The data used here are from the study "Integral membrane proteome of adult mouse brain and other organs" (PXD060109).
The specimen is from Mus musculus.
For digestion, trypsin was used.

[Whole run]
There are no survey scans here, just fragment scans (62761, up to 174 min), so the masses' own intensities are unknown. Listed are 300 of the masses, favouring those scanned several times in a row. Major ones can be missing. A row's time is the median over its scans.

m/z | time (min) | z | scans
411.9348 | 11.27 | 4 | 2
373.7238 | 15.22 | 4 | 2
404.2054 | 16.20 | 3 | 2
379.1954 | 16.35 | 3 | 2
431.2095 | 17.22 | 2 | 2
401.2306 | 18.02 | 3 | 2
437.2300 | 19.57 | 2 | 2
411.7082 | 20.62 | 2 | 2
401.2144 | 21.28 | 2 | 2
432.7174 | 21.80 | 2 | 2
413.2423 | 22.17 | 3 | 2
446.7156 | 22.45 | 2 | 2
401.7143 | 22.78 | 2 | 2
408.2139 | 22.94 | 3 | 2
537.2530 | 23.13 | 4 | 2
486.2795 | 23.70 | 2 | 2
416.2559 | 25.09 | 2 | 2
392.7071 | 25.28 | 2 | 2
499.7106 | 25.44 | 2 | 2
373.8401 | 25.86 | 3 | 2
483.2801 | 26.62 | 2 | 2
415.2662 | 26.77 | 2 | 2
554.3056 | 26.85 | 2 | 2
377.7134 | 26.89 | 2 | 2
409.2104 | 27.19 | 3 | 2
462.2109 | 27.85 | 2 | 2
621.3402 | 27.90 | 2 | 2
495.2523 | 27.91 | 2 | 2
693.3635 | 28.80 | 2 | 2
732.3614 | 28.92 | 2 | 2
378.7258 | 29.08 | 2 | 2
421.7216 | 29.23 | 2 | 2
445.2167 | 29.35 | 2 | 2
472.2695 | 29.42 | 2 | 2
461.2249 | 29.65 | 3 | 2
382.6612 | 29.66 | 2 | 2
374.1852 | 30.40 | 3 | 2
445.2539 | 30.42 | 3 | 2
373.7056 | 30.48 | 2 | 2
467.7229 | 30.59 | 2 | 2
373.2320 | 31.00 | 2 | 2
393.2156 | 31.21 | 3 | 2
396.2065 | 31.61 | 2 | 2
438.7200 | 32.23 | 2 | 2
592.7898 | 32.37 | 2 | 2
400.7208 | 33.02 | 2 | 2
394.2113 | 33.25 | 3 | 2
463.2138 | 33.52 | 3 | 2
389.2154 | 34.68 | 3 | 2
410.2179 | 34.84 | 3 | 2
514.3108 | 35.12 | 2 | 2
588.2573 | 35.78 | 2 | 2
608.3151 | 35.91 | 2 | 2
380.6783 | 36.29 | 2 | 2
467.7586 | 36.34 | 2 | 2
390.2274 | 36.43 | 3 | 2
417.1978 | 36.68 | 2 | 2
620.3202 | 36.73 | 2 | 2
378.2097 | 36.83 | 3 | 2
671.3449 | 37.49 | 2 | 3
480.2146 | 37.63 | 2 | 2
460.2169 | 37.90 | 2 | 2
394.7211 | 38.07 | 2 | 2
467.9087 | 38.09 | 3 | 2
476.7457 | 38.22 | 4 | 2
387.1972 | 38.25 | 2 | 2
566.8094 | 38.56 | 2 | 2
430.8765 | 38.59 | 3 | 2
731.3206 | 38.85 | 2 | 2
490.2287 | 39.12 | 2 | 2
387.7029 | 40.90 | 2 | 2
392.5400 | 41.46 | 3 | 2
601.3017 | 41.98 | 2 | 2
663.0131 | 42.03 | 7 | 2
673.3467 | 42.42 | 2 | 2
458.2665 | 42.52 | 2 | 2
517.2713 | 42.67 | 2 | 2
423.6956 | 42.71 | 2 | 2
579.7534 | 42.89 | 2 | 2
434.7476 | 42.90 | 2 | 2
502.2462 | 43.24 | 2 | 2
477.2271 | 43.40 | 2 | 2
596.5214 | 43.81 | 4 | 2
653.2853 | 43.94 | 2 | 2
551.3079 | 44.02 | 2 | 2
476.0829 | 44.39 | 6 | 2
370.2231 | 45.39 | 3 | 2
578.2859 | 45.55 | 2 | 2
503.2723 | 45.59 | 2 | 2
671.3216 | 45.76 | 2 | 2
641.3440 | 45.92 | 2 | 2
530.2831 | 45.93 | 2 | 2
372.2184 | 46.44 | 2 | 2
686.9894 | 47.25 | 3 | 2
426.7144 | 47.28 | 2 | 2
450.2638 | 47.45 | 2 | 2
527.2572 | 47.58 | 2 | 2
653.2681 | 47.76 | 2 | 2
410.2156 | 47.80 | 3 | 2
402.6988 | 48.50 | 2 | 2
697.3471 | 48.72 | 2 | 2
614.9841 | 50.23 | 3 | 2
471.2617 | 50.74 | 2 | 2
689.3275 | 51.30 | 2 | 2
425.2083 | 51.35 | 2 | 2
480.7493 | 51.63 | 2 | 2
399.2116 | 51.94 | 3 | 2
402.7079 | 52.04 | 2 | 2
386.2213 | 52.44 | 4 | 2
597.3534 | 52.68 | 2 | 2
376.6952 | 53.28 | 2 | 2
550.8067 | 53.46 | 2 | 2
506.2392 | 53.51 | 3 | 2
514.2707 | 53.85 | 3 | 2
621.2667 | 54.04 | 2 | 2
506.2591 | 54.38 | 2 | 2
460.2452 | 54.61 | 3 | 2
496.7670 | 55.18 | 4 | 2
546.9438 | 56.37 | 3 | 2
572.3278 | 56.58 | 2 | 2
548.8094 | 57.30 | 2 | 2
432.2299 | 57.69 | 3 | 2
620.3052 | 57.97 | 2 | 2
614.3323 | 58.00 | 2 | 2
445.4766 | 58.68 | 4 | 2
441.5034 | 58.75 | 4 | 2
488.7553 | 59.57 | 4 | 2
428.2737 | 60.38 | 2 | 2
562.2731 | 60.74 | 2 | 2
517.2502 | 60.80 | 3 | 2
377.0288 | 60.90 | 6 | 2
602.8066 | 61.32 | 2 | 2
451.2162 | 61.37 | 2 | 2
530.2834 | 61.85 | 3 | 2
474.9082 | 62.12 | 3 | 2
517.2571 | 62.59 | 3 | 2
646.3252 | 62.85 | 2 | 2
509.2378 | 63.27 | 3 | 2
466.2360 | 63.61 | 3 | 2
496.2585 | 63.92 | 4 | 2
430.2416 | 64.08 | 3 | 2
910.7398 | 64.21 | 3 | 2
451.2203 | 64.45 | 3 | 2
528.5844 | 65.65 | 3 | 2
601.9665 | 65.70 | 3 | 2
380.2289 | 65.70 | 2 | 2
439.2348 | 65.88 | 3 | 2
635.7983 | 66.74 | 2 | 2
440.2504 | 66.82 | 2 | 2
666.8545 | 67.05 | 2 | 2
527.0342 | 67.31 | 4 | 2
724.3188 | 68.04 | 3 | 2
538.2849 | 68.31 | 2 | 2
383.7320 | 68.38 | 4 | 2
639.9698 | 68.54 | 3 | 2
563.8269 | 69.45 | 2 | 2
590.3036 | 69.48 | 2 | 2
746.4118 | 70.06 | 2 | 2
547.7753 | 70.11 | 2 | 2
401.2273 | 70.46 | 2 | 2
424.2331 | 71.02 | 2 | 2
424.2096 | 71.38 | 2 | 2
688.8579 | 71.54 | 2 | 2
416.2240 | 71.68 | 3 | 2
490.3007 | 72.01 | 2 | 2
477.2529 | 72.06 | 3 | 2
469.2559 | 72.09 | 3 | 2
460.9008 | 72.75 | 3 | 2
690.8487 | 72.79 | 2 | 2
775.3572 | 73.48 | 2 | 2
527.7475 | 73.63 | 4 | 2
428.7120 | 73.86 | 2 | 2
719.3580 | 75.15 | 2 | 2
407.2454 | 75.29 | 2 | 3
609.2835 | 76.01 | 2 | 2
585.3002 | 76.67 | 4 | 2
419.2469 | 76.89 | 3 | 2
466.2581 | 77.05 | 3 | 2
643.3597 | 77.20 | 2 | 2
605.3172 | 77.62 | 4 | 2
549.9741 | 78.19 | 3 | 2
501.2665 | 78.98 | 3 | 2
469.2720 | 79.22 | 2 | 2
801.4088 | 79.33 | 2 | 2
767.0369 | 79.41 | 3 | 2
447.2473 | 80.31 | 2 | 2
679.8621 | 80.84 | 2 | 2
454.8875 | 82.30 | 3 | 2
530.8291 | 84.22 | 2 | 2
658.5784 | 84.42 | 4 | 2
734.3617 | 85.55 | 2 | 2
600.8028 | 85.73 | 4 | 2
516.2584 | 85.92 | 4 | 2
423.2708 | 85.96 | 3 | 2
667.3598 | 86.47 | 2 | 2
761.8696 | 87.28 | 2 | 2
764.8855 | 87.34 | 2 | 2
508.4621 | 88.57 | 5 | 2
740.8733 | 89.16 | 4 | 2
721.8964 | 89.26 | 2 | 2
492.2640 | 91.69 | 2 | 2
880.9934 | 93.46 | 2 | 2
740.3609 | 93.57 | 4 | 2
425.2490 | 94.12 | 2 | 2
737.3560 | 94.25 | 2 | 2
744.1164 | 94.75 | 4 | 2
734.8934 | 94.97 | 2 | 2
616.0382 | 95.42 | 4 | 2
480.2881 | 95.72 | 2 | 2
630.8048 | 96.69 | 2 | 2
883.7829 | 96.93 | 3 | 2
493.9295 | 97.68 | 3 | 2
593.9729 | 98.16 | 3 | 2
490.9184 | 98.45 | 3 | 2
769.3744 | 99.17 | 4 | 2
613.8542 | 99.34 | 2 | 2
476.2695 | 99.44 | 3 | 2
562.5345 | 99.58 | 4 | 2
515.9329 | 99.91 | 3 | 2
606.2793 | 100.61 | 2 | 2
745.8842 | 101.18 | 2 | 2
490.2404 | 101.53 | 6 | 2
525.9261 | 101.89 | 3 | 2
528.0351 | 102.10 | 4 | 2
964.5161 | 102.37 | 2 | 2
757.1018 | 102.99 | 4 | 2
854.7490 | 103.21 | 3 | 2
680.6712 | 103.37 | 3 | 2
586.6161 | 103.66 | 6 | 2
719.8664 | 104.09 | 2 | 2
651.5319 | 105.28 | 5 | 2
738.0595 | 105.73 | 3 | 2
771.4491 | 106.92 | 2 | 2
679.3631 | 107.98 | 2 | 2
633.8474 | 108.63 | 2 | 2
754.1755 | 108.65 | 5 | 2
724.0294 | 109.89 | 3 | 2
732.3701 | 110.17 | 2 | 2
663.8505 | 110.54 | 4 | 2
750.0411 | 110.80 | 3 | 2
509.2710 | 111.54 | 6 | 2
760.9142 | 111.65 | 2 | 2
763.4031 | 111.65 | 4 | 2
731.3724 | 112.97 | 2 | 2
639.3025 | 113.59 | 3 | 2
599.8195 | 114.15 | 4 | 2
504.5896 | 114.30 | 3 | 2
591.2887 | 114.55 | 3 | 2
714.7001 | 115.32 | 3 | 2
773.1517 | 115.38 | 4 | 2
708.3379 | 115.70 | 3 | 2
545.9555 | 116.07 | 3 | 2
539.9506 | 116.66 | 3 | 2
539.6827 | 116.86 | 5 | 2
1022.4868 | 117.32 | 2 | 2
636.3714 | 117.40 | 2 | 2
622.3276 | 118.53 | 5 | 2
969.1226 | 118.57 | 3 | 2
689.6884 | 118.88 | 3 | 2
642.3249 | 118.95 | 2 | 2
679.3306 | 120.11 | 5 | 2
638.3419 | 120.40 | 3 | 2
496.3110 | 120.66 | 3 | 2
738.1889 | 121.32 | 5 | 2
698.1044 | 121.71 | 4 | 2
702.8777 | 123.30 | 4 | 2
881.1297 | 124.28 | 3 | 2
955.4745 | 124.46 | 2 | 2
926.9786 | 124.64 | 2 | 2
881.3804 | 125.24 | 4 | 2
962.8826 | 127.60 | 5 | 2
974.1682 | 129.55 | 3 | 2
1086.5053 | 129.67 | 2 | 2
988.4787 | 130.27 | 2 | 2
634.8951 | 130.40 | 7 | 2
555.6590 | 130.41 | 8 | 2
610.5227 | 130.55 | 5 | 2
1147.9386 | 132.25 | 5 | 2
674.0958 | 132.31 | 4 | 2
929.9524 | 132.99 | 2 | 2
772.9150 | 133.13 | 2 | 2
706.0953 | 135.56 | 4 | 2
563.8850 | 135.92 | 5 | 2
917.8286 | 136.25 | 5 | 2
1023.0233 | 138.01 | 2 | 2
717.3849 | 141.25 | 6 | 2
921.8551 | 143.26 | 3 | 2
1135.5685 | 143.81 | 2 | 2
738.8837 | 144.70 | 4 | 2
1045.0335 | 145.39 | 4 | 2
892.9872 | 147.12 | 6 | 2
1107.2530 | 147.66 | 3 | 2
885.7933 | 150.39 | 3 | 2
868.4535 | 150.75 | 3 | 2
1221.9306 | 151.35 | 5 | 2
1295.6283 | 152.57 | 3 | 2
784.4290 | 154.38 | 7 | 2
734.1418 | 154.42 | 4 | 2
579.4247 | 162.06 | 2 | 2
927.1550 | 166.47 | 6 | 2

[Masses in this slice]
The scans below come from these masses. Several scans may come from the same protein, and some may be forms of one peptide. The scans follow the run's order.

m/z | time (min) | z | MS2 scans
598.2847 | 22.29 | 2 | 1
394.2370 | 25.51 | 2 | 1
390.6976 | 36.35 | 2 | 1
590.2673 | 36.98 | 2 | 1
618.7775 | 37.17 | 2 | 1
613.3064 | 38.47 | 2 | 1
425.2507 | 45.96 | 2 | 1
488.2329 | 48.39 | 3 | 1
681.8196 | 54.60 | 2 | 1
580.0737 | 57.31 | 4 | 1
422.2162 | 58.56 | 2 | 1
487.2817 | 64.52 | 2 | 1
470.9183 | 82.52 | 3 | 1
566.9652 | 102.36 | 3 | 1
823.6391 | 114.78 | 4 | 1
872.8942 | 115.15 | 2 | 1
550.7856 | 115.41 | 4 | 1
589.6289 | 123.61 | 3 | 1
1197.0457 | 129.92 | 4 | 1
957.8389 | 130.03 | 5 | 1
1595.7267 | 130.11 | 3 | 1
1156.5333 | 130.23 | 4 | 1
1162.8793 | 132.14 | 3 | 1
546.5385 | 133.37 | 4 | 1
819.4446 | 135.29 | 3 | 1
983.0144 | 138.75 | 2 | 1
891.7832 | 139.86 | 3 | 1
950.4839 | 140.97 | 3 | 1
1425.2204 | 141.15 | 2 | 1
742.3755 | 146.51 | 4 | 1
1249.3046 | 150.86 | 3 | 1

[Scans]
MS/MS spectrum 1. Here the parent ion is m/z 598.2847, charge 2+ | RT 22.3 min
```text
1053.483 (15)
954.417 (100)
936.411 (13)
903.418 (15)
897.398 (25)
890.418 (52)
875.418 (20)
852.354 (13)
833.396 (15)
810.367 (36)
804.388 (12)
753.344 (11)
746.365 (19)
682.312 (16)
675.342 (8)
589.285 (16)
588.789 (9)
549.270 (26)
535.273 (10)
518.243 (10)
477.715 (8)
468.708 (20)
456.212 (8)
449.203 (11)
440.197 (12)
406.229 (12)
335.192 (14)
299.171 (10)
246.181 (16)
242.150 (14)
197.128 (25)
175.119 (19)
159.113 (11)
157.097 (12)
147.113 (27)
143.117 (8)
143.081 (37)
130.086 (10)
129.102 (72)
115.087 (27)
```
Top hit: AAVGSGAM(ox)EASTK - 99%
Peak identities: y1 147.113, y3 335.192, y4 406.229, y5 535.273, y6 682.312, y7 753.344, y8 810.367, y9 897.398, y9++ 449.203, y10 954.417, y10++ 477.715, y11 1053.483, b2 143.081, b3 242.150, b4 299.171, y1-H2O 129.102, y1-NH3 130.086, y5-NH3 518.243, y8-CH4SO 746.365, y9-CH4SO 833.396, y9-H2O++ 440.197, y10-CH4SO 890.418, y10-H2O 936.411, y10-H2O++ 468.708, a2 115.087, p-H2O++ 589.285, internal-VG 157.097

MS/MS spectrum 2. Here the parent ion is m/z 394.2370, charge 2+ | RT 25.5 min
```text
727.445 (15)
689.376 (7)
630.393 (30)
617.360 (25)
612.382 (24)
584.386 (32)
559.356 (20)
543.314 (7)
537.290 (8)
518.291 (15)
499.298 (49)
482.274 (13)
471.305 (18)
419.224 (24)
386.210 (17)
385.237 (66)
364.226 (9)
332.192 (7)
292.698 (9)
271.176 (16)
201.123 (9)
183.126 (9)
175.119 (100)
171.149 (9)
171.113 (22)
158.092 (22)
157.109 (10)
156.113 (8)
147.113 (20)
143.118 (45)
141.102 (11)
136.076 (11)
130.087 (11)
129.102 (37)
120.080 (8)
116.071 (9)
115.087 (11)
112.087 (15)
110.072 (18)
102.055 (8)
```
Top hit: AVVVSGAGK - 99%
Peak identities: y1 147.113, y4 332.192, y5 419.224, y6 518.291, y7 617.360, b2 171.113, y1-H2O 129.102, y1-NH3 130.087, a2 143.118

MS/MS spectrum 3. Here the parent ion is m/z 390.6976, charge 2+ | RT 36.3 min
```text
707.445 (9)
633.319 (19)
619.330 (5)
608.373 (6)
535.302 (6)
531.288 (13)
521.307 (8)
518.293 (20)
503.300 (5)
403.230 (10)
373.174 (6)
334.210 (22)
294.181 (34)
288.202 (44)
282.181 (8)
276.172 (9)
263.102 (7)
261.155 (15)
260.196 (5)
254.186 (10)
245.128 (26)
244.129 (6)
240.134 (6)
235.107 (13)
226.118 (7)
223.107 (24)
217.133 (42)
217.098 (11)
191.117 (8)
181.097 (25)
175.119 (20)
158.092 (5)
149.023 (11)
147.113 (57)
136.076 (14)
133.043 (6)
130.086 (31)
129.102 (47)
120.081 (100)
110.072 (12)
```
Top hit: FDSGLNK - 95%
Peak identities: y1 147.113, y2 261.155, y5 518.293, y6 633.319, b2 263.102, y1-H2O 129.102, y1-NH3 130.086, y2-NH3 244.129, a2 235.107, internal-DSGL 373.174, F immonium 120.081

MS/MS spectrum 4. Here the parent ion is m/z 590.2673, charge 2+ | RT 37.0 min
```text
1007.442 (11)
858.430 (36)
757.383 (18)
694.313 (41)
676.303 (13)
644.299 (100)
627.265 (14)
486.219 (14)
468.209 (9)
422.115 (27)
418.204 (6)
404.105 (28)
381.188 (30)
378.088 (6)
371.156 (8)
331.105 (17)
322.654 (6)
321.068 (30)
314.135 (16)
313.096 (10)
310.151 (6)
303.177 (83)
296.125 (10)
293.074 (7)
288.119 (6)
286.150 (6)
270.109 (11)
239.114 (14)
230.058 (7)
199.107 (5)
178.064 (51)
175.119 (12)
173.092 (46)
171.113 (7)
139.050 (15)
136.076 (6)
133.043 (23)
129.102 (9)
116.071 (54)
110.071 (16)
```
Top hit: HTAAPTDPTDGP - 99%
Peak identities: y1 116.071, y2 173.092, y3 288.119, y5 486.219, b2 239.114, b3 310.151, b4 381.188, b7 694.313, b10 1007.442, y3-H2O 270.109, y4-H2O 371.156, y5-H2O 468.209, b7-H2O 676.303, internal-PTD-H2O 296.125, internal-PTD 314.135, internal-PTDPTD 627.265, H immonium 110.071
Probable second peptide in the scan: C(cam)C(cam)TLPEDQR/2 at m/z 589.75, with y1 175.119, y2 303.177, b2 321.068, y3 418.204, b3 422.115, y5 644.299, y6 757.383, y7 858.430

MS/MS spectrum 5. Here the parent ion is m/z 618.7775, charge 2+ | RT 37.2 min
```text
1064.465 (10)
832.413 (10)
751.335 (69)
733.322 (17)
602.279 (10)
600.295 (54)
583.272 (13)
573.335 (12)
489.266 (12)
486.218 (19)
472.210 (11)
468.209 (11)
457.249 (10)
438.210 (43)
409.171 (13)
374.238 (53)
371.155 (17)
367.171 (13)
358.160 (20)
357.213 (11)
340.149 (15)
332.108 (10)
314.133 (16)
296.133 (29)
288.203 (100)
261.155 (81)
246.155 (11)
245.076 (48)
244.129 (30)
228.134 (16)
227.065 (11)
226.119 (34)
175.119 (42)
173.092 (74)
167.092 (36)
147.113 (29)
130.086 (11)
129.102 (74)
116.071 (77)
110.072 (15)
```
Relative to scan 4, the neutral mass is about 57.02 Da heavier. Shared peaks include scan 4's y1, y2 and y5. Moved by the same mass: scan 4's b2 to 296.133, b3 to 367.171, b4 to 438.210, b7 to 751.335, b10 to 1064.465.
Top hit: H(cam)TAAPTDPTDGP - 65%; or (cam)-HTAAPTDPTDGP - 10%; or other - 25%
Peak identities (top candidate): y1 116.071, y2 173.092, y5 486.218, b2 296.133, b3 367.171, b4 438.210, b7 751.335, b10 1064.465, y4-H2O 371.155, y5-H2O 468.209, b7-H2O 733.322, a1 167.092, internal-TAA-H2O 226.119, internal-TAA 244.129, internal-PTD 314.133, H immonium 110.072

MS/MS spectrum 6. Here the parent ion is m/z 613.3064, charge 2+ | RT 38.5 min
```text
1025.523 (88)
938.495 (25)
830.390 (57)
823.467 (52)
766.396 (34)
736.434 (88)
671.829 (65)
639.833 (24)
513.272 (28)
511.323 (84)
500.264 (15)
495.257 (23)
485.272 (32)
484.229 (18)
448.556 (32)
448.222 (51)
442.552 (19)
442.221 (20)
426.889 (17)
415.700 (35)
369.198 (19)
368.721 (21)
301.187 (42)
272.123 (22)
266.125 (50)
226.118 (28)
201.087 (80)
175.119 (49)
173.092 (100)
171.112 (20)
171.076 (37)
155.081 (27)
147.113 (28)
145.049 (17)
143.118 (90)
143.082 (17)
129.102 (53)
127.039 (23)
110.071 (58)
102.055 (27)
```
Top hit: AESDSPQPIGPK - 99%
Peak identities: y1 147.113, y3 301.187, y5 511.323, y7 736.434, y7++ 368.721, y8 823.467, y9 938.495, y10 1025.523, y10++ 513.272, b2 201.087, y1-H2O 129.102, a2 173.092, E immonium 102.055

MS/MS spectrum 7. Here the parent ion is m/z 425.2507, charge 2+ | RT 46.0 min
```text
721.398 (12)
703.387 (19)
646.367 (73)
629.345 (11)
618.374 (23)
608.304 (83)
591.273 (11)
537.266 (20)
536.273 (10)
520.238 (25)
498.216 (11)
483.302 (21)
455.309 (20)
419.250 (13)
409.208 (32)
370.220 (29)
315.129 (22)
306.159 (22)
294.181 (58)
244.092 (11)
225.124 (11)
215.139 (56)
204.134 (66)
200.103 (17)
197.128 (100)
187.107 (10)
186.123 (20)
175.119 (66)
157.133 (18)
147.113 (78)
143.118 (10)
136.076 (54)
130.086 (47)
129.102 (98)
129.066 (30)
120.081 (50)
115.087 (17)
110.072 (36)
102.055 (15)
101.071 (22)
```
Top hit: NLRVYGK - 45%; or other - 55%
Peak identities: y1 147.113, y2 204.134, b4 483.302, b5 646.367, b6 703.387, y1-H2O 129.102, y1-NH3 130.086, y2-H2O 186.123, y2-NH3 187.107, y4-NH3++ 225.124, b5-NH3 629.345, a4 455.309, a5 618.374, Y immonium 136.076

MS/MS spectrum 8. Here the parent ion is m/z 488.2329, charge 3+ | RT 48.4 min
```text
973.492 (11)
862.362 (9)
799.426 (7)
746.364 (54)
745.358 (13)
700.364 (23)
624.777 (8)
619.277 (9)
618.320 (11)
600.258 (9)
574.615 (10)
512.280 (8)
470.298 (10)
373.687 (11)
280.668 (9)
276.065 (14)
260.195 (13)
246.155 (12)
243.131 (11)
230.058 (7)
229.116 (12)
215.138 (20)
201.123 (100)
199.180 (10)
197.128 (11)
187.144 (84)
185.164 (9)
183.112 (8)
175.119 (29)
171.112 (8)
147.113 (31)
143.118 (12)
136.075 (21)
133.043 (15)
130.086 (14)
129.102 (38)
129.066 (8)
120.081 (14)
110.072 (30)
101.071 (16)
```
Top hit: TIC(cam)DSSVSTHDLK - 99%
Peak identities: y1 147.113, y2 260.195, y4 512.280, y6 700.364, y7 799.426, y9 973.492, y11++ 624.777, b2 215.138, y1-H2O 129.102, y1-NH3 130.086, b2-H2O 197.128, a2 187.144, H immonium 110.072, C(cam) immonium 133.043

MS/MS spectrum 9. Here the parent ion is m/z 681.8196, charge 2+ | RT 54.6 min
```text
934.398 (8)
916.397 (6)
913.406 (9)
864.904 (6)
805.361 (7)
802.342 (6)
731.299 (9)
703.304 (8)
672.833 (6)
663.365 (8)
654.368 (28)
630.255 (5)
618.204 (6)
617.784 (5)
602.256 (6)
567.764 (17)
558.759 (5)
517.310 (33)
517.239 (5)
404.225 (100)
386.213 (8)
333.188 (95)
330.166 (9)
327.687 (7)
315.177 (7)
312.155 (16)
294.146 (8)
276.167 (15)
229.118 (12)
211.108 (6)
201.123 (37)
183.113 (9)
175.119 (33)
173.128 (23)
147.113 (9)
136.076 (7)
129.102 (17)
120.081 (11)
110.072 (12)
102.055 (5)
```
Top hit: EVTVEC(triox)HIAGTR - 90%
Peak identities: y1 175.119, y2 276.167, y3 333.188, y4 404.225, y5 517.310, y6 654.368, y6++ 327.687, y7 805.361, y8 934.398, y9++ 517.239, y10++ 567.764, b2 229.118, b3 330.166, y3-H2O 315.177, y4-H2O 386.213, y8-H2O 916.397, y10-H2O++ 558.759, b2-H2O 211.108, b3-H2O 312.155, a1 102.055, a2 201.123, H immonium 110.072

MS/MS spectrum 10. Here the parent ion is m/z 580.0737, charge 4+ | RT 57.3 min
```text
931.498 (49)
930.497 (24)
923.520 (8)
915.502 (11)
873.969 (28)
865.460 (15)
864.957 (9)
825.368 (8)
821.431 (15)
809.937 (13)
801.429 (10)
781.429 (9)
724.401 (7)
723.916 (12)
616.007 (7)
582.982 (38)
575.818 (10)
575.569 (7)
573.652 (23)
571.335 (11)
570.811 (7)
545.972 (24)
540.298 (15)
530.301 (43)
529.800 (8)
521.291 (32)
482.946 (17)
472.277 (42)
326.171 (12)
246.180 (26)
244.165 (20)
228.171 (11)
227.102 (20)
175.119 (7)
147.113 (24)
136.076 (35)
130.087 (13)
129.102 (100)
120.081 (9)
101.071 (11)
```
Top hit: QRRPLRPQVVTDDGQVPEVK - 90%
Peak identities: y1 147.113, y2 246.180, y4 472.277, y5 571.335, b12++ 723.916, b12+++ 482.946, b13++ 781.429, b13+++ 521.291, b14++ 809.937, b14+++ 540.298, b15++ 873.969, b15+++ 582.982, b16++ 923.520, b16+++ 616.007, b19+++ 724.401, y1-H2O 129.102, y1-NH3 130.087, y2-H2O 228.171, y17-NH3++ 930.497, b14-NH3++ 801.429, b15-H2O++ 864.957, b15-NH3++ 865.460, a1 101.071, p-H2O++++ 575.569, p-NH3++++ 575.818, internal-PE 227.102, internal-VPE 326.171

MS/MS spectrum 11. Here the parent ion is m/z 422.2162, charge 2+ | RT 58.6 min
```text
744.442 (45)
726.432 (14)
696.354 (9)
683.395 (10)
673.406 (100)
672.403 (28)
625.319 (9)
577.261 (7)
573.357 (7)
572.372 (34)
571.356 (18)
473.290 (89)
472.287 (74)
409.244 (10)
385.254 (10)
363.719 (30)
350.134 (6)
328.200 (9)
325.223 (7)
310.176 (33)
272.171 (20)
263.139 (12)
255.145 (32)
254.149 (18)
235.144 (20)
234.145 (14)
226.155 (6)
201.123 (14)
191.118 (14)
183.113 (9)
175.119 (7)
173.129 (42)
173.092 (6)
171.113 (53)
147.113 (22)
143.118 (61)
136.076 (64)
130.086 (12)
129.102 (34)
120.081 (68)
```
Top hit: FADYISK - 99%
Peak identities: y1 147.113, y2 234.145, y5 625.319, y6 696.354, y1-H2O 129.102, y1-NH3 130.086, a2 191.118, F immonium 120.081, Y immonium 136.076
Probable second peptide in the scan: VATVSLPR/2 at m/z 421.76, with b2 171.113, y1 175.119, y2 272.171, y3 385.254, y4 472.287, y5 571.356, y6 672.403

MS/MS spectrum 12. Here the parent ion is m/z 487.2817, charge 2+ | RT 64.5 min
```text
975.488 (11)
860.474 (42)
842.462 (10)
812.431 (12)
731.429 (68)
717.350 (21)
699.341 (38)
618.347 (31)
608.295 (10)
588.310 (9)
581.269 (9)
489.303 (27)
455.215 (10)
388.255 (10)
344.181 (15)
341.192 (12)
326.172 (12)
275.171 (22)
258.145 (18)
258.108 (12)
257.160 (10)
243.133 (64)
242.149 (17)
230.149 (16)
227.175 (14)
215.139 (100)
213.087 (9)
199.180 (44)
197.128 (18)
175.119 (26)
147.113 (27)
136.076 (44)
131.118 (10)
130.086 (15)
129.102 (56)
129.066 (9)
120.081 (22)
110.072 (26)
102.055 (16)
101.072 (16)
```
Top hit: IEIETLQK - 99%
Peak identities: y1 147.113, y2 275.171, y3 388.255, y4 489.303, y5 618.347, y6 731.429, y7 860.474, b2 243.133, y1-H2O 129.102, y1-NH3 130.086, y2-H2O 257.160, y2-NH3 258.145, y7-H2O 842.462, a2 215.139, internal-LQ 242.149, internal-IET-H2O 326.172, internal-IET 344.181, Q immonium 101.072, E immonium 102.055
Probable second peptide in the scan: ILQEYITQEGHK/3 at m/z 486.92, with b2 227.175, y3 341.192, y6 699.341, y7 812.431, y8 975.488

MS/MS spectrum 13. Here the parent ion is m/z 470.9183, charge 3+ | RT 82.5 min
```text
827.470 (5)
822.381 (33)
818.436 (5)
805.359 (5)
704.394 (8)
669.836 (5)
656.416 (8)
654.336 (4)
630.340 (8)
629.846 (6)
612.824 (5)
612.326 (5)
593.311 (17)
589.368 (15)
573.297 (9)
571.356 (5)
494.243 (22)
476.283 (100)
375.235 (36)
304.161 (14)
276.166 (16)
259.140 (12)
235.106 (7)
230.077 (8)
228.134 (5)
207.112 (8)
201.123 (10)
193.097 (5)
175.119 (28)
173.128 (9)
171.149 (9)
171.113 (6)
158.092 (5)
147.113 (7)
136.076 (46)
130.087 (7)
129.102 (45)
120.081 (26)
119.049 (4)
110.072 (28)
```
Top hit: KMSFVNDLTVTR - 99%
Peak identities: y1 175.119, y2 276.166, y3 375.235, y4 476.283, y5 589.368, y6 704.394, y7 818.436, b4 494.243, b5 593.311, b7 822.381, y1-NH3 158.092, y2-NH3 259.140, y5-H2O 571.356, b7-NH3 805.359, internal-TV-CO 173.128, internal-TV 201.123, internal-SF-CO 207.112, internal-ND 230.077, internal-SF 235.106, F immonium 120.081

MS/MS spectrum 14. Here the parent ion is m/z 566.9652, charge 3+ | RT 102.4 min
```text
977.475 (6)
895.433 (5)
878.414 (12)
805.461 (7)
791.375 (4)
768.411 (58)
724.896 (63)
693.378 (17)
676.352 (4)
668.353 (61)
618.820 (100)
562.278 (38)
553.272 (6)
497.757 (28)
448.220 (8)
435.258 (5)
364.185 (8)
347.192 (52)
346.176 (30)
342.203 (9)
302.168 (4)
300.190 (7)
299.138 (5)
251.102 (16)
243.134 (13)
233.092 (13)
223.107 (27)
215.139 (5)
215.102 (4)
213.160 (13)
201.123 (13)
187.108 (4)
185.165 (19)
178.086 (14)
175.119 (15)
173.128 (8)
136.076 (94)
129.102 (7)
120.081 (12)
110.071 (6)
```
Top hit: YSLVLEVSDSGAFRR - 99%
Peak identities: y1 175.119, y6 693.378, y6++ 347.192, y8 895.433, y8++ 448.220, y9++ 497.757, y10++ 562.278, y11++ 618.820, y12++ 668.353, y13++ 724.896, y14++ 768.411, b2 251.102, b3 364.185, y6-NH3 676.352, y7-NH3 791.375, y8-NH3 878.414, y9-NH3 977.475, y10-H2O++ 553.272, b2-H2O 233.092, b3-H2O 346.176, a2 223.107, internal-SL-CO 173.128, internal-LV-CO 185.165, internal-VS 187.108, internal-SL 201.123, internal-LV 213.160, internal-LE-CO 215.139, internal-LE 243.134, internal-SLV 300.190, internal-VLE 342.203, F immonium 120.081, Y immonium 136.076

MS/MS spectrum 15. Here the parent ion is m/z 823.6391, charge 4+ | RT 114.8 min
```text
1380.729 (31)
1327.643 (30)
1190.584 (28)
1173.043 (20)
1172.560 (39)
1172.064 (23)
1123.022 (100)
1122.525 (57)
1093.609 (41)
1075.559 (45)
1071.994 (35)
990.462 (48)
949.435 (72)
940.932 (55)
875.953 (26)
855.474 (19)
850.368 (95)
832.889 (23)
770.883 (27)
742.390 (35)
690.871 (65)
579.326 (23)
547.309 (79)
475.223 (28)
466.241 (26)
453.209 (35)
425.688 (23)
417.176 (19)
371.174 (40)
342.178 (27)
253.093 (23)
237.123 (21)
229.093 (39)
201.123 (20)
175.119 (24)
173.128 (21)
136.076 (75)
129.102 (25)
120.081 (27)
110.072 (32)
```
Top hit: SLHDPDGQVVTYVSEAHEHDGYLYLGSFR - 99%
Peak identities: y1 175.119, y4 466.241, y5 579.326, y6 742.390, y7 855.474, y9 1075.559, y10 1190.584, y11 1327.643, y14++ 832.889, y16++ 940.932, y17++ 990.462, y18++ 1071.994, y19++ 1122.525, y20++ 1172.064, b2 201.123, b4 453.209, b8 850.368, b8++ 425.688, b9 949.435, b9++ 475.223, b8-NH3++ 417.176, a2 173.128, internal-HD 253.093, H immonium 110.072, F immonium 120.081, Y immonium 136.076, y19++ M+1 1123.022, y20++ M+1 1172.560

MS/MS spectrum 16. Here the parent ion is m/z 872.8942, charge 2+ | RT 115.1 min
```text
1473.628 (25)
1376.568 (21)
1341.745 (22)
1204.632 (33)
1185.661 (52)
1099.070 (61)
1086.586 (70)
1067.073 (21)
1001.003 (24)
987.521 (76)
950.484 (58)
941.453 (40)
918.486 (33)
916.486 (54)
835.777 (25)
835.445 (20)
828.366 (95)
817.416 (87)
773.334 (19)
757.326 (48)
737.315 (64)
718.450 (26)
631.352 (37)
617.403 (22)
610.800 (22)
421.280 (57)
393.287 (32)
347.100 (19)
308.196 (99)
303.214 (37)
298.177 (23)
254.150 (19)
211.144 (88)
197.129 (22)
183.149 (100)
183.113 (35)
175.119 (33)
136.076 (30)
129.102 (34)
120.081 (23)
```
Top hit: LSAPGC(cam)W(diox)LAC(cam)TSFSR - 40%; or other - 60%
Peak identities: y1 175.119, y6 757.326, y7 828.366, y8 941.453, y11 1376.568, y12 1473.628, y12++ 737.315, b2-H2O 183.113, b3-H2O 254.150, F immonium 120.081

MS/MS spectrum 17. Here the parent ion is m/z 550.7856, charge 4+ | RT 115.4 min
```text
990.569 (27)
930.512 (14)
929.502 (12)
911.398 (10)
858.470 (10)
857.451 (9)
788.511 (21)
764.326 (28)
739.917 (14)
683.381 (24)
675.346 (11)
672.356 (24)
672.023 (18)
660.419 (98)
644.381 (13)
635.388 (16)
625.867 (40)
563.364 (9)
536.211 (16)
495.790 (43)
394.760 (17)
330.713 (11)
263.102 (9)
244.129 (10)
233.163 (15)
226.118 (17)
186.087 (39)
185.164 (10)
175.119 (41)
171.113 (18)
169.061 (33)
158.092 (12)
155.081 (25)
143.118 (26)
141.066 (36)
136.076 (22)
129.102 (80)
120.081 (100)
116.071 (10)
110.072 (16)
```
Top hit: ANP(ox)GFSMLDFLSDKPFIKR picked at isotope +1 - 75%; or ANPGFSM(ox)LDFLSDKPFIKR picked at isotope +1 - 20%
Peak identities (top candidate): y1 175.119, y4 563.364, y5 660.419, y5++ 330.713, y6 788.511, y6++ 394.760, y8 990.569, y8++ 495.790, y10++ 625.867, y11++ 683.381, y12++ 739.917, y17+++ 672.023, b2 186.087, b2-NH3 169.061, a2 158.092, internal-DK 244.129, internal-DF 263.102, F immonium 120.081, y17+++ M+1 672.356

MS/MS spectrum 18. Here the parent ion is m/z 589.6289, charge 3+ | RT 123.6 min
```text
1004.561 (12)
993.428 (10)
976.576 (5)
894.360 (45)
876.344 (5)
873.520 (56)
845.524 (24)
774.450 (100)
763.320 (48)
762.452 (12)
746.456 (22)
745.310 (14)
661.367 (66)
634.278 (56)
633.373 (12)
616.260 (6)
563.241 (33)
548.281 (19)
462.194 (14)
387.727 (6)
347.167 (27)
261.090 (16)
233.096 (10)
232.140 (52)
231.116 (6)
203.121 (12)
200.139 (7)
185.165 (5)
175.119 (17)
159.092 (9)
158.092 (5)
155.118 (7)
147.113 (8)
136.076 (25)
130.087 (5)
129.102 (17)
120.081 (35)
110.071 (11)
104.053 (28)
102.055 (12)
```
Top hit: RDYLLLVMEATDDGR - 99%
Peak identities: y1 175.119, y2 232.140, y3 347.167, y4 462.194, y5 563.241, y6 634.278, y7 763.320, y8 894.360, y9 993.428, b4 548.281, b5 661.367, b6 774.450, b6++ 387.727, b7 873.520, b8 1004.561, y1-NH3 158.092, y7-H2O 745.310, y8-H2O 876.344, a5 633.373, a6 746.456, a7 845.524, internal-VM-CO 203.121, internal-VM 231.116, internal-ME-CO 233.096, internal-ME 261.090, E immonium 102.055, M immonium 104.053, Y immonium 136.076

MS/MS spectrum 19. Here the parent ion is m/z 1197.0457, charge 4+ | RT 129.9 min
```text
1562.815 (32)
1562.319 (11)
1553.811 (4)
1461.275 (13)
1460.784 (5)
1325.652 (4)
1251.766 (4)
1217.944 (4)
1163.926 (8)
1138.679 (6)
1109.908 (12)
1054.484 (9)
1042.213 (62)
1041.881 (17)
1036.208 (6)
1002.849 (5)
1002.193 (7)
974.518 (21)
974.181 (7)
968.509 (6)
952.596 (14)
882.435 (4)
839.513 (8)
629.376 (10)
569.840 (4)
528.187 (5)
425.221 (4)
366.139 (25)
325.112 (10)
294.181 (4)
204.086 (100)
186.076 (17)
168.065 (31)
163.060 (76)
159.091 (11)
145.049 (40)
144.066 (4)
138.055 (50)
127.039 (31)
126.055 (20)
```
Top hit: RPYIVPILWLN(HexNAc2Hex9)ETGTIGDEKAEMFK - 90%
Peak identities: y2 294.181, y3 425.221, y7 882.435, y9 1054.484, b5 629.376, b7 839.513, b8 952.596, b9 1138.679, b9++ 569.840, b10 1251.766, oxonium HexNAc fragment 138.055, oxonium HexNAc fragment 144.066, oxonium HexNAc-2H2O 168.065, oxonium HexNAc-H2O 186.076, oxonium HexNAc 204.086, oxonium HexHexNAc 366.139, oxonium Hex2HexNAc 528.187, Y0+++ 974.181, Y1+++ 1041.881, W immonium 159.091, Y0+++ M+1 974.518

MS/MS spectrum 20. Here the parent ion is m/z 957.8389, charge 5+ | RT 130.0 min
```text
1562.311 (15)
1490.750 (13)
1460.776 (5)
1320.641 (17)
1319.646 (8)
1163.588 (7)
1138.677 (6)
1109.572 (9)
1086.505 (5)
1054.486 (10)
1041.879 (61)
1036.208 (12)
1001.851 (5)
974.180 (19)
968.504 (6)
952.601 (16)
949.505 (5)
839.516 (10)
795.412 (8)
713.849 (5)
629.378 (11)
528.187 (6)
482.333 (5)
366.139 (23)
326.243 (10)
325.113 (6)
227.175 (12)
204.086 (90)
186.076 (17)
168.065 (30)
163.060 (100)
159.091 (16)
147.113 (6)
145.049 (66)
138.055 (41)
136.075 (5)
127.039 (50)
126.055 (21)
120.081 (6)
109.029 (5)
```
Top hit: RPYIVPILWLN(HexNAc2Hex9)ETGTIGDEKAEMFK - 90%
Peak identities: y1 147.113, y9 1054.486, y13++ 713.849, b5 629.378, b7 839.516, b8 952.601, b9 1138.677, oxonium HexNAc fragment 138.055, oxonium HexNAc-2H2O 168.065, oxonium HexNAc-H2O 186.076, oxonium HexNAc 204.086, oxonium HexHexNAc 366.139, oxonium Hex2HexNAc 528.187, Y0+++ 974.180, Y1+++ 1041.879, Y2+++ 1109.572, Y3+++ 1163.588, Y0++ 1460.776, Y1++ 1562.311, internal-IL 227.175, F immonium 120.081, Y immonium 136.075, W immonium 159.091

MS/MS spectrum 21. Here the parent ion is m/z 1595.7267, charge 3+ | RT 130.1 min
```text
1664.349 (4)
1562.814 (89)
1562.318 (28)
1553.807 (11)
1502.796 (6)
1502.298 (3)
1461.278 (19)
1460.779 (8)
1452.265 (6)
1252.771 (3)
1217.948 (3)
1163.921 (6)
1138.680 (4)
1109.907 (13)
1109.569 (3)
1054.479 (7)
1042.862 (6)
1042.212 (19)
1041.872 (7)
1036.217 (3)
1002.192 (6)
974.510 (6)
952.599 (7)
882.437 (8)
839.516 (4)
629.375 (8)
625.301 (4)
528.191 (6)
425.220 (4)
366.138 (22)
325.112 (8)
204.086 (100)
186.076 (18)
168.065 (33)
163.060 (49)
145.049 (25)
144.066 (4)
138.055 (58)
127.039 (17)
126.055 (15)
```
Top hit: RPYIVPILWLN(HexNAc2Hex9)ETGTIGDEKAEMFK - 90%
Peak identities: y3 425.220, y5 625.301, y7 882.437, y9 1054.479, b5 629.375, b7 839.516, b8 952.599, b9 1138.680, oxonium HexNAc fragment 138.055, oxonium HexNAc fragment 144.066, oxonium HexNAc-2H2O 168.065, oxonium HexNAc-H2O 186.076, oxonium HexNAc 204.086, oxonium HexHexNAc 366.138, oxonium Hex2HexNAc 528.191, Y1+++ 1041.872, Y2+++ 1109.569, Y0++ 1460.779, Y1++ 1562.318, Y1+++ M+1 1042.212, Y0++ M+1 1461.278, Y1++ M+1 1562.814

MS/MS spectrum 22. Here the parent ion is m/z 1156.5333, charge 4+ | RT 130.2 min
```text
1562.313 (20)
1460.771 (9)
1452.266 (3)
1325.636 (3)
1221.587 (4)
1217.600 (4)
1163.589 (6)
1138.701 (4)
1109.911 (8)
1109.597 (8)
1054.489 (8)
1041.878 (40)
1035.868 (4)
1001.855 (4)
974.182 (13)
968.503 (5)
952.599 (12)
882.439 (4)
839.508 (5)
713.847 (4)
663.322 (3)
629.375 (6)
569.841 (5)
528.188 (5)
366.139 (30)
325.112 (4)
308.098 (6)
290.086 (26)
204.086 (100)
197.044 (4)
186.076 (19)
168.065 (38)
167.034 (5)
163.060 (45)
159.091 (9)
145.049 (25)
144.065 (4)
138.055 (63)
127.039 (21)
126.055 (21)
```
Top hit: RPYIVPILWLNETGTIGDEKAEMFK with an N-glycan of about 1703 Da, composition not settled - 90%
Peak identities: y7 882.439, y9 1054.489, y12 1325.636, y12++ 663.322, y13++ 713.847, b5 629.375, b7 839.508, b8 952.599, b9++ 569.841, oxonium HexNAc fragment 138.055, oxonium HexNAc fragment 144.065, oxonium HexNAc-2H2O 168.065, oxonium HexNAc-H2O 186.076, oxonium HexNAc 204.086, oxonium HexHexNAc 366.139, oxonium Hex2HexNAc 528.188, Y0+++ 974.182, Y1+++ 1041.878, Y3+++ 1163.589, Y4+++ 1217.600, Y0++ 1460.771, Y1++ 1562.313, W immonium 159.091

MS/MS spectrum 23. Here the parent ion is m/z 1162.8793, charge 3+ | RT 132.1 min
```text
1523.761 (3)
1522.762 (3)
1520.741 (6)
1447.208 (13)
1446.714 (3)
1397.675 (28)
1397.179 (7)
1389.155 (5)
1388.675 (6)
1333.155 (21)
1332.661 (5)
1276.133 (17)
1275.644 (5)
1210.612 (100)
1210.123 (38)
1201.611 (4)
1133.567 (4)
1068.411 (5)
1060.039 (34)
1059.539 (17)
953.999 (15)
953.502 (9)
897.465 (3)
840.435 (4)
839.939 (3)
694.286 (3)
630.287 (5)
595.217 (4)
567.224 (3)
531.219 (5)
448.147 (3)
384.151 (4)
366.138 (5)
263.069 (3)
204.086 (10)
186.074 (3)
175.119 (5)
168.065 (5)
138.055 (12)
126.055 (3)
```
Top hit: GGADM(ox)FVENMPGFPDNIRPSSSGGYWVAAATIR - 90%
Peak identities: y1 175.119, y15 1522.762, y16++ 839.939, y18++ 953.502, y20++ 1059.539, y23++ 1210.123, y24++ 1275.644, y25++ 1332.661, y26++ 1397.179, y27++ 1446.714, b5 448.147, b6 595.217, b7 694.286, b10 1068.411, y23-NH3++ 1201.611, y26-NH3++ 1388.675, b5-CH4SO 384.151, b6-CH4SO 531.219, b7-CH4SO 630.287, a6 567.224, y16++ M+1 840.435, y18++ M+1 953.999, y20++ M+1 1060.039, y15 M+1 1523.761

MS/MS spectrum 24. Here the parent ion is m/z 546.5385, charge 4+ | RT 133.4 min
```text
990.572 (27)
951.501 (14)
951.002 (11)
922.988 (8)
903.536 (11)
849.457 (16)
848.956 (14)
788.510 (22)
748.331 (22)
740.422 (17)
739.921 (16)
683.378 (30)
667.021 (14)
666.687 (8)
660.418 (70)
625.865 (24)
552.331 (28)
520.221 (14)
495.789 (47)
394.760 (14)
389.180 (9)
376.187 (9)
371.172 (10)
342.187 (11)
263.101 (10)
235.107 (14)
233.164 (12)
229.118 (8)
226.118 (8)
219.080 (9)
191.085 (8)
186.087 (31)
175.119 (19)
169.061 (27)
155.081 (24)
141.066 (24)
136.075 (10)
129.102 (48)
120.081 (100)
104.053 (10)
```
Top hit: ANPGFSMLDFLSDKPFIKR - 99%
Peak identities: y1 175.119, y5 660.418, y6 788.510, y6++ 394.760, y7 903.536, y8 990.572, y8++ 495.789, y9++ 552.331, y10++ 625.865, y11++ 683.378, y12++ 739.921, y14++ 848.956, y16++ 951.002, y17+++ 666.687, b2 186.087, b2-NH3 169.061, internal-PG 155.081, internal-SM-CO 191.085, internal-SM 219.080, internal-LD 229.118, internal-FS 235.107, internal-DF 263.101, internal-LDF 376.187, internal-PGFS 389.180, internal-PGFSM 520.221, M immonium 104.053, F immonium 120.081, y17+++ M+1 667.021, y12++ M+1 740.422, y14++ M+1 849.457, y16++ M+1 951.501

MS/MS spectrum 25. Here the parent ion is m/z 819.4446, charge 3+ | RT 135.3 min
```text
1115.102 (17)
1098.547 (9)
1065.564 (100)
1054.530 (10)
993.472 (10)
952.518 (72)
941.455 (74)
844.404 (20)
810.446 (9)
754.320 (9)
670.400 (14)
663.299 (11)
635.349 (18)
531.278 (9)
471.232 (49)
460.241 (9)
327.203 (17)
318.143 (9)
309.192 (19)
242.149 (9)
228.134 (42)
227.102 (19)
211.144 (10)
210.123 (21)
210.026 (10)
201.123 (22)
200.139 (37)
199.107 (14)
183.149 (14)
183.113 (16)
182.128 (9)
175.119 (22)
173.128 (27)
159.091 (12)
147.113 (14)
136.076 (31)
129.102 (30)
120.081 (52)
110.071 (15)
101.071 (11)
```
Top hit: QVVPEPGVEVTFYLLDREPLR - 90%
Peak identities: y1 175.119, y5 670.400, y16++ 952.518, y18++ 1065.564, y19++ 1115.102, b2 228.134, b3 327.203, b2-H2O 210.123, b3-H2O 309.192, a1 101.071, a2 200.139, internal-VT-CO 173.128, internal-VT-H2O 183.113, internal-PL-CO 183.149, internal-PE-CO 199.107, internal-VT 201.123, internal-PL 211.144, internal-PE 227.102, F immonium 120.081, Y immonium 136.076

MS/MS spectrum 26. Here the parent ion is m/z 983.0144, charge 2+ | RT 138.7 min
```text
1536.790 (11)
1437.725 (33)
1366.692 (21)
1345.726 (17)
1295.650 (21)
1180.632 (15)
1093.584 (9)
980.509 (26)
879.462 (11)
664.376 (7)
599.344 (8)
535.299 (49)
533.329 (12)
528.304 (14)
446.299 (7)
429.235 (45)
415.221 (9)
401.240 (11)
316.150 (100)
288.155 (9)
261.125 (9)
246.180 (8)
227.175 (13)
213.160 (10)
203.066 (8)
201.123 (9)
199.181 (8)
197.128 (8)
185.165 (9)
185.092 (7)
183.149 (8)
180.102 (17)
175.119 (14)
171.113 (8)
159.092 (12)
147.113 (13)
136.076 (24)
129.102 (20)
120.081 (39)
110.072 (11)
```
Top hit: SDLLVAADSITNTMSSLVK - 99%
Peak identities: y1 147.113, y2 246.180, y4 446.299, y5 533.329, y6 664.376, y8 879.462, y9 980.509, y10 1093.584, y11 1180.632, y12 1295.650, y13 1366.692, y14 1437.725, y15 1536.790, b2 203.066, b3 316.150, b4 429.235, b5 528.304, b6 599.344, y1-H2O 129.102, a3 288.155, a4 401.240, internal-VA 171.113, internal-LV-CO 185.165, internal-LL-CO 199.181, internal-SI 201.123, internal-LV 213.160, internal-LL 227.175

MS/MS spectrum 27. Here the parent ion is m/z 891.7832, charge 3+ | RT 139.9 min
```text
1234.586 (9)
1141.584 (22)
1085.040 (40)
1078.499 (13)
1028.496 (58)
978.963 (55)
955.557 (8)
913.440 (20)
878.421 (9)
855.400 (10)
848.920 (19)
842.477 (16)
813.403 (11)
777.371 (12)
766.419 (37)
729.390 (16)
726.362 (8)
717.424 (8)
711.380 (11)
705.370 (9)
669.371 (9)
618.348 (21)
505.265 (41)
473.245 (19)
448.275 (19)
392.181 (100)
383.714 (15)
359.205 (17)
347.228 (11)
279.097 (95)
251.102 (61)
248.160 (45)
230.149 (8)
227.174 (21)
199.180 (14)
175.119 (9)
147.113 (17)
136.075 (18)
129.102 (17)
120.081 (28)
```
Top hit: DYLLLVMEATDDGRLLEYDTVTK - 99%
Peak identities: y1 147.113, y2 248.160, y3 347.228, y4 448.275, y6 726.362, y7 855.400, y12++ 705.370, y14++ 813.403, y15++ 848.920, y16++ 913.440, y17++ 978.963, y18++ 1028.496, y19++ 1085.040, y20++ 1141.584, b2 279.097, b3 392.181, b4 505.265, b5 618.348, y1-H2O 129.102, y2-H2O 230.149, a2 251.102, internal-LL-CO 199.180, internal-LL 227.174, Y immonium 136.075
Probable second peptide in the scan: THLYTLILNPDNSFEILVDQSVVNSGNLLNDM(ox)TPPVNPSR/5 at m/z 891.45, with y1 175.119, y3 359.205, y4 473.245, y6 669.371, b6 729.390, y7 766.419, b7 842.477, b8 955.557

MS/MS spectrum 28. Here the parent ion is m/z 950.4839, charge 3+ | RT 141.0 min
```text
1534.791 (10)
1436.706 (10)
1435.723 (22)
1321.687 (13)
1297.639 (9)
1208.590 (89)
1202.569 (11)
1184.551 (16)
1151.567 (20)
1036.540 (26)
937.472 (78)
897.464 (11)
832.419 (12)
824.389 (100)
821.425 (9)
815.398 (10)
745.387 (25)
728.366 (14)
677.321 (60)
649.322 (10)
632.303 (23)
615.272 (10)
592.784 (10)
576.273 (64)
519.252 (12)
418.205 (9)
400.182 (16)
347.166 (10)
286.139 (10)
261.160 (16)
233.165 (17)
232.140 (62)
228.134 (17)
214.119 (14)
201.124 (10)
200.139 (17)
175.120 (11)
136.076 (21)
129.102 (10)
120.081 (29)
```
Top hit: LFENQLSGPESIVNIGDVLFTGTADGR - 99%
Peak identities: y1 175.120, y2 232.140, y3 347.166, y4 418.205, y5 519.252, y6 576.273, y7 677.321, y8 824.389, y9 937.472, y10 1036.540, y11 1151.567, y12 1208.590, y14 1435.723, y15 1534.791, b2 261.160, b5 632.303, b6 745.387, b7 832.419, b11 1202.569, b5-NH3 615.272, b6-NH3 728.366, b7-NH3 815.398, b11-H2O 1184.551, b12-H2O 1297.639, a2 233.165, internal-NI-CO 200.139, internal-LS 201.124, internal-VN 214.119, internal-NI 228.134, internal-IGD 286.139, internal-NIGD 400.182, F immonium 120.081

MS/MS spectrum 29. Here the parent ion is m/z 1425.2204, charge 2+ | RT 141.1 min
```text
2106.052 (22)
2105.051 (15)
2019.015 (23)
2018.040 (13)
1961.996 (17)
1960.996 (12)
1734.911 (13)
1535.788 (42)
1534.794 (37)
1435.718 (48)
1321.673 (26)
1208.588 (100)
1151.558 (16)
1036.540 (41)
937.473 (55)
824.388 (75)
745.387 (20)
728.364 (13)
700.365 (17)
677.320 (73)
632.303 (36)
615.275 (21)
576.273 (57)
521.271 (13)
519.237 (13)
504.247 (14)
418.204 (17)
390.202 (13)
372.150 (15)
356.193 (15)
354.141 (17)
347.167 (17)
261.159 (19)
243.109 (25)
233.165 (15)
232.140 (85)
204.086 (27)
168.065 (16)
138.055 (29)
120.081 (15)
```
The same neutral mass as scan 28, at another charge and at about the same time. Shared peaks include scan 28's y7, y8, y9, y10, y11, y12, y14 and y15.
Top hit: LFENQLSGPESIVNIGDVLFTGTADGR - 99%
Peak identities: y2 232.140, y3 347.167, y4 418.204, y6 576.273, y7 677.320, y8 824.388, y9 937.473, y10 1036.540, y11 1151.558, y12 1208.588, y13 1321.673, y14 1435.718, y15 1534.794, y17 1734.911, y19 1960.996, y21 2105.051, b2 261.159, b3 390.202, b4 504.247, b5 632.303, b6 745.387, b5-NH3 615.275, b6-NH3 728.364, a2 233.165, internal-NQ 243.109, internal-ENQ-H2O 354.141, internal-NQL 356.193, internal-ENQ 372.150, F immonium 120.081, y15 M+1 1535.788, y19 M+1 1961.996, y21 M+1 2106.052

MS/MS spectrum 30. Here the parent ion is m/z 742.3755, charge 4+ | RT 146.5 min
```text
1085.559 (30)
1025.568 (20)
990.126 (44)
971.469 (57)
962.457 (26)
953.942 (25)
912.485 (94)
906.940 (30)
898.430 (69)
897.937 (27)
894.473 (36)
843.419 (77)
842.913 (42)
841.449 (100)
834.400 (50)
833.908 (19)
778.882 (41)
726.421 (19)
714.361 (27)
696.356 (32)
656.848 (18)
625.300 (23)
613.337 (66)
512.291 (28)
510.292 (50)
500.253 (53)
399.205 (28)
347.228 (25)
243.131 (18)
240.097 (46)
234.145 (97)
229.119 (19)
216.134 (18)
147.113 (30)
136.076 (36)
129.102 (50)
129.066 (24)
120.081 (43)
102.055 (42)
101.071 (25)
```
Compared with scan 11, the neutral mass is about 2123.06 Da heavier. Recurring here: scan 11's y1, y2 and y6.
Top hit: TPMGIILDALEQQEDNINKFADYISK - 95%
Peak identities: y1 147.113, y2 234.145, y3 347.228, y4 510.292, y6 696.356, y7 843.419, y9 1085.559, y11++ 656.848, y12++ 714.361, y13++ 778.882, y14++ 842.913, y15++ 906.940, y16++ 971.469, b5 500.253, b6 613.337, b7 726.421, b8 841.449, b9 912.485, b10 1025.568, y1-H2O 129.102, y2-H2O 216.134, y14-H2O++ 833.908, y14-NH3++ 834.400, y15-H2O++ 897.937, y15-NH3++ 898.430, y16-H2O++ 962.457, b9-H2O 894.473, internal-LD 229.119, internal-LE 243.131, internal-PMGI 399.205, internal-PMGII 512.291, Q immonium 101.071, E immonium 102.055, F immonium 120.081, Y immonium 136.076

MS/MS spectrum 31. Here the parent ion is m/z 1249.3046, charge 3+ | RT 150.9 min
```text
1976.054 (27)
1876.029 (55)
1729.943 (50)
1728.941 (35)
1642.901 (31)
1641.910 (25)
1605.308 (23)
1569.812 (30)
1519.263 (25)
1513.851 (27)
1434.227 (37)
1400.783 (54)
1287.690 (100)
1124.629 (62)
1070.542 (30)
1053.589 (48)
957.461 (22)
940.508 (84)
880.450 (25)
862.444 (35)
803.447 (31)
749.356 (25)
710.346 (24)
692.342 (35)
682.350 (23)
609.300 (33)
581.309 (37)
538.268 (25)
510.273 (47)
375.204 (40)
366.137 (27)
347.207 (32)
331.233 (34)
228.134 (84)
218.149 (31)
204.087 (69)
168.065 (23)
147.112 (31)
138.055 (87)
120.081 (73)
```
Top hit: GGLFYATGLC(cam)QLC(cam)TSAAVFSGALIYAIHTEEILAK - 99%
Peak identities: y1 147.112, y2 218.149, y3 331.233, y7 803.447, y8 940.508, y9 1053.589, y10 1124.629, y11 1287.690, y12 1400.783, y13 1513.851, y15 1641.910, y16 1728.941, y17 1876.029, b3 228.134, b4 375.204, b5 538.268, b6 609.300, b7 710.346, b9 880.450, b7-H2O 692.342, b8-H2O 749.356, b9-H2O 862.444, a4 347.207, a6 581.309, a7 682.350, F immonium 120.081, y15 M+1 1642.901, y16 M+1 1729.943

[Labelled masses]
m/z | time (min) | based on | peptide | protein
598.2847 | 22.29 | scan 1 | AAVGSGAM(ox)EASTK | Tlcd4
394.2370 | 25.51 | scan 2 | AVVVSGAGK | Ech1
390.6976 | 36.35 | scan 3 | FDSGLNK | Atp1b3
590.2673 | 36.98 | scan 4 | HTAAPTDPTDGP | Plp2
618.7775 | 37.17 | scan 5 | H(cam)TAAPTDPTDGP (uncertain) | Plp2, if the peptide is right
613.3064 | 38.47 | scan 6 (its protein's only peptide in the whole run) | AESDSPQPIGPK | Mmp25 (rests on one peptide)
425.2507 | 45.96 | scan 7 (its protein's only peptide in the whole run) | NLRVYGK (only a guess) | Zfp469, if the peptide is right (rests on one peptide)
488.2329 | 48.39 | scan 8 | TIC(cam)DSSVSTHDLK | a variant or close relative of Jak1
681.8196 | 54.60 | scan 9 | EVTVEC(triox)HIAGTR | Atp1b3
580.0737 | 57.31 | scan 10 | QRRPLRPQVVTDDGQVPEVK | Apmap
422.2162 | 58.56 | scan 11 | FADYISK | Arl6ip5
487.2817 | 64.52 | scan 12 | IEIETLQK | Dnajc1
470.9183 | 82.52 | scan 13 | KMSFVNDLTVTR | Apmap
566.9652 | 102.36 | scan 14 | YSLVLEVSDSGAFRR | Apmap
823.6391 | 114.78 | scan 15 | SLHDPDGQVVTYVSEAHEHDGYLYLGSFR | Apmap
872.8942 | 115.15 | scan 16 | LSAPGC(cam)W(diox)LAC(cam)TSFSR (only a guess) | Plp2, if the peptide is right
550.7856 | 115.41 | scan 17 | ANP(ox)GFSMLDFLSDKPFIKR picked at isotope +1 (site uncertain) | Apmap
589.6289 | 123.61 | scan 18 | RDYLLLVMEATDDGR | Apmap
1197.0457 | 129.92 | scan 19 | RPYIVPILWLN(HexNAc2Hex9)ETGTIGDEKAEMFK | Cd36
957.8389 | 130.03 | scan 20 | RPYIVPILWLN(HexNAc2Hex9)ETGTIGDEKAEMFK | Cd36
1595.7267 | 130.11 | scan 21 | RPYIVPILWLN(HexNAc2Hex9)ETGTIGDEKAEMFK | Cd36
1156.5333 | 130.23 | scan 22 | RPYIVPILWLNETGTIGDEKAEMFK with an N-glycan of about 1703 Da, composition not settled | Cd36
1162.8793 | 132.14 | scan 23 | GGADM(ox)FVENMPGFPDNIRPSSSGGYWVAAATIR | Apmap
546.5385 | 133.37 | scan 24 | ANPGFSMLDFLSDKPFIKR | Apmap
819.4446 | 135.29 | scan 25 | QVVPEPGVEVTFYLLDREPLR | Jak1
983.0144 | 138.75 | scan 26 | SDLLVAADSITNTMSSLVK | Dtna
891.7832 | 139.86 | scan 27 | DYLLLVMEATDDGRLLEYDTVTK | Apmap
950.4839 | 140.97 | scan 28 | LFENQLSGPESIVNIGDVLFTGTADGR | Apmap
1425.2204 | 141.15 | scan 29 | LFENQLSGPESIVNIGDVLFTGTADGR | Apmap
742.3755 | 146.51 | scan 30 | TPMGIILDALEQQEDNINKFADYISK | Arl6ip5
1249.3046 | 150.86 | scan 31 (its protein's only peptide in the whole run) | GGLFYATGLC(cam)QLC(cam)TSAAVFSGALIYAIHTEEILAK | Emp3 (rests on one peptide)

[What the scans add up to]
- Scans 3 and 9: 2 peptides of Sodium/potassium-transporting ATPase subunit beta-3 (Atp1b3, P97370). These scans cover residues 236-242 and 244-255 of its 278 residues.
- Scans 8 and 25: 2 peptides of Tyrosine-protein kinase JAK1 (Jak1, P52332) or of its close relatives.
- Scans 10, 13, 14, 15, 17, 18, 23, 24, 27, 28 and 29: 9 peptides of Adipocyte plasma membrane-associated protein (Apmap, Q9D7N9). These scans cover residues 9-28, 93-119, 195-206, 223-246, 291-342 and 360-403 of its 415 residues.
- Scans 11 and 30: 2 peptides of PRA1 family protein 3 (Arl6ip5, Q8R5J9). These scans cover residues 160-185 of its 188 residues.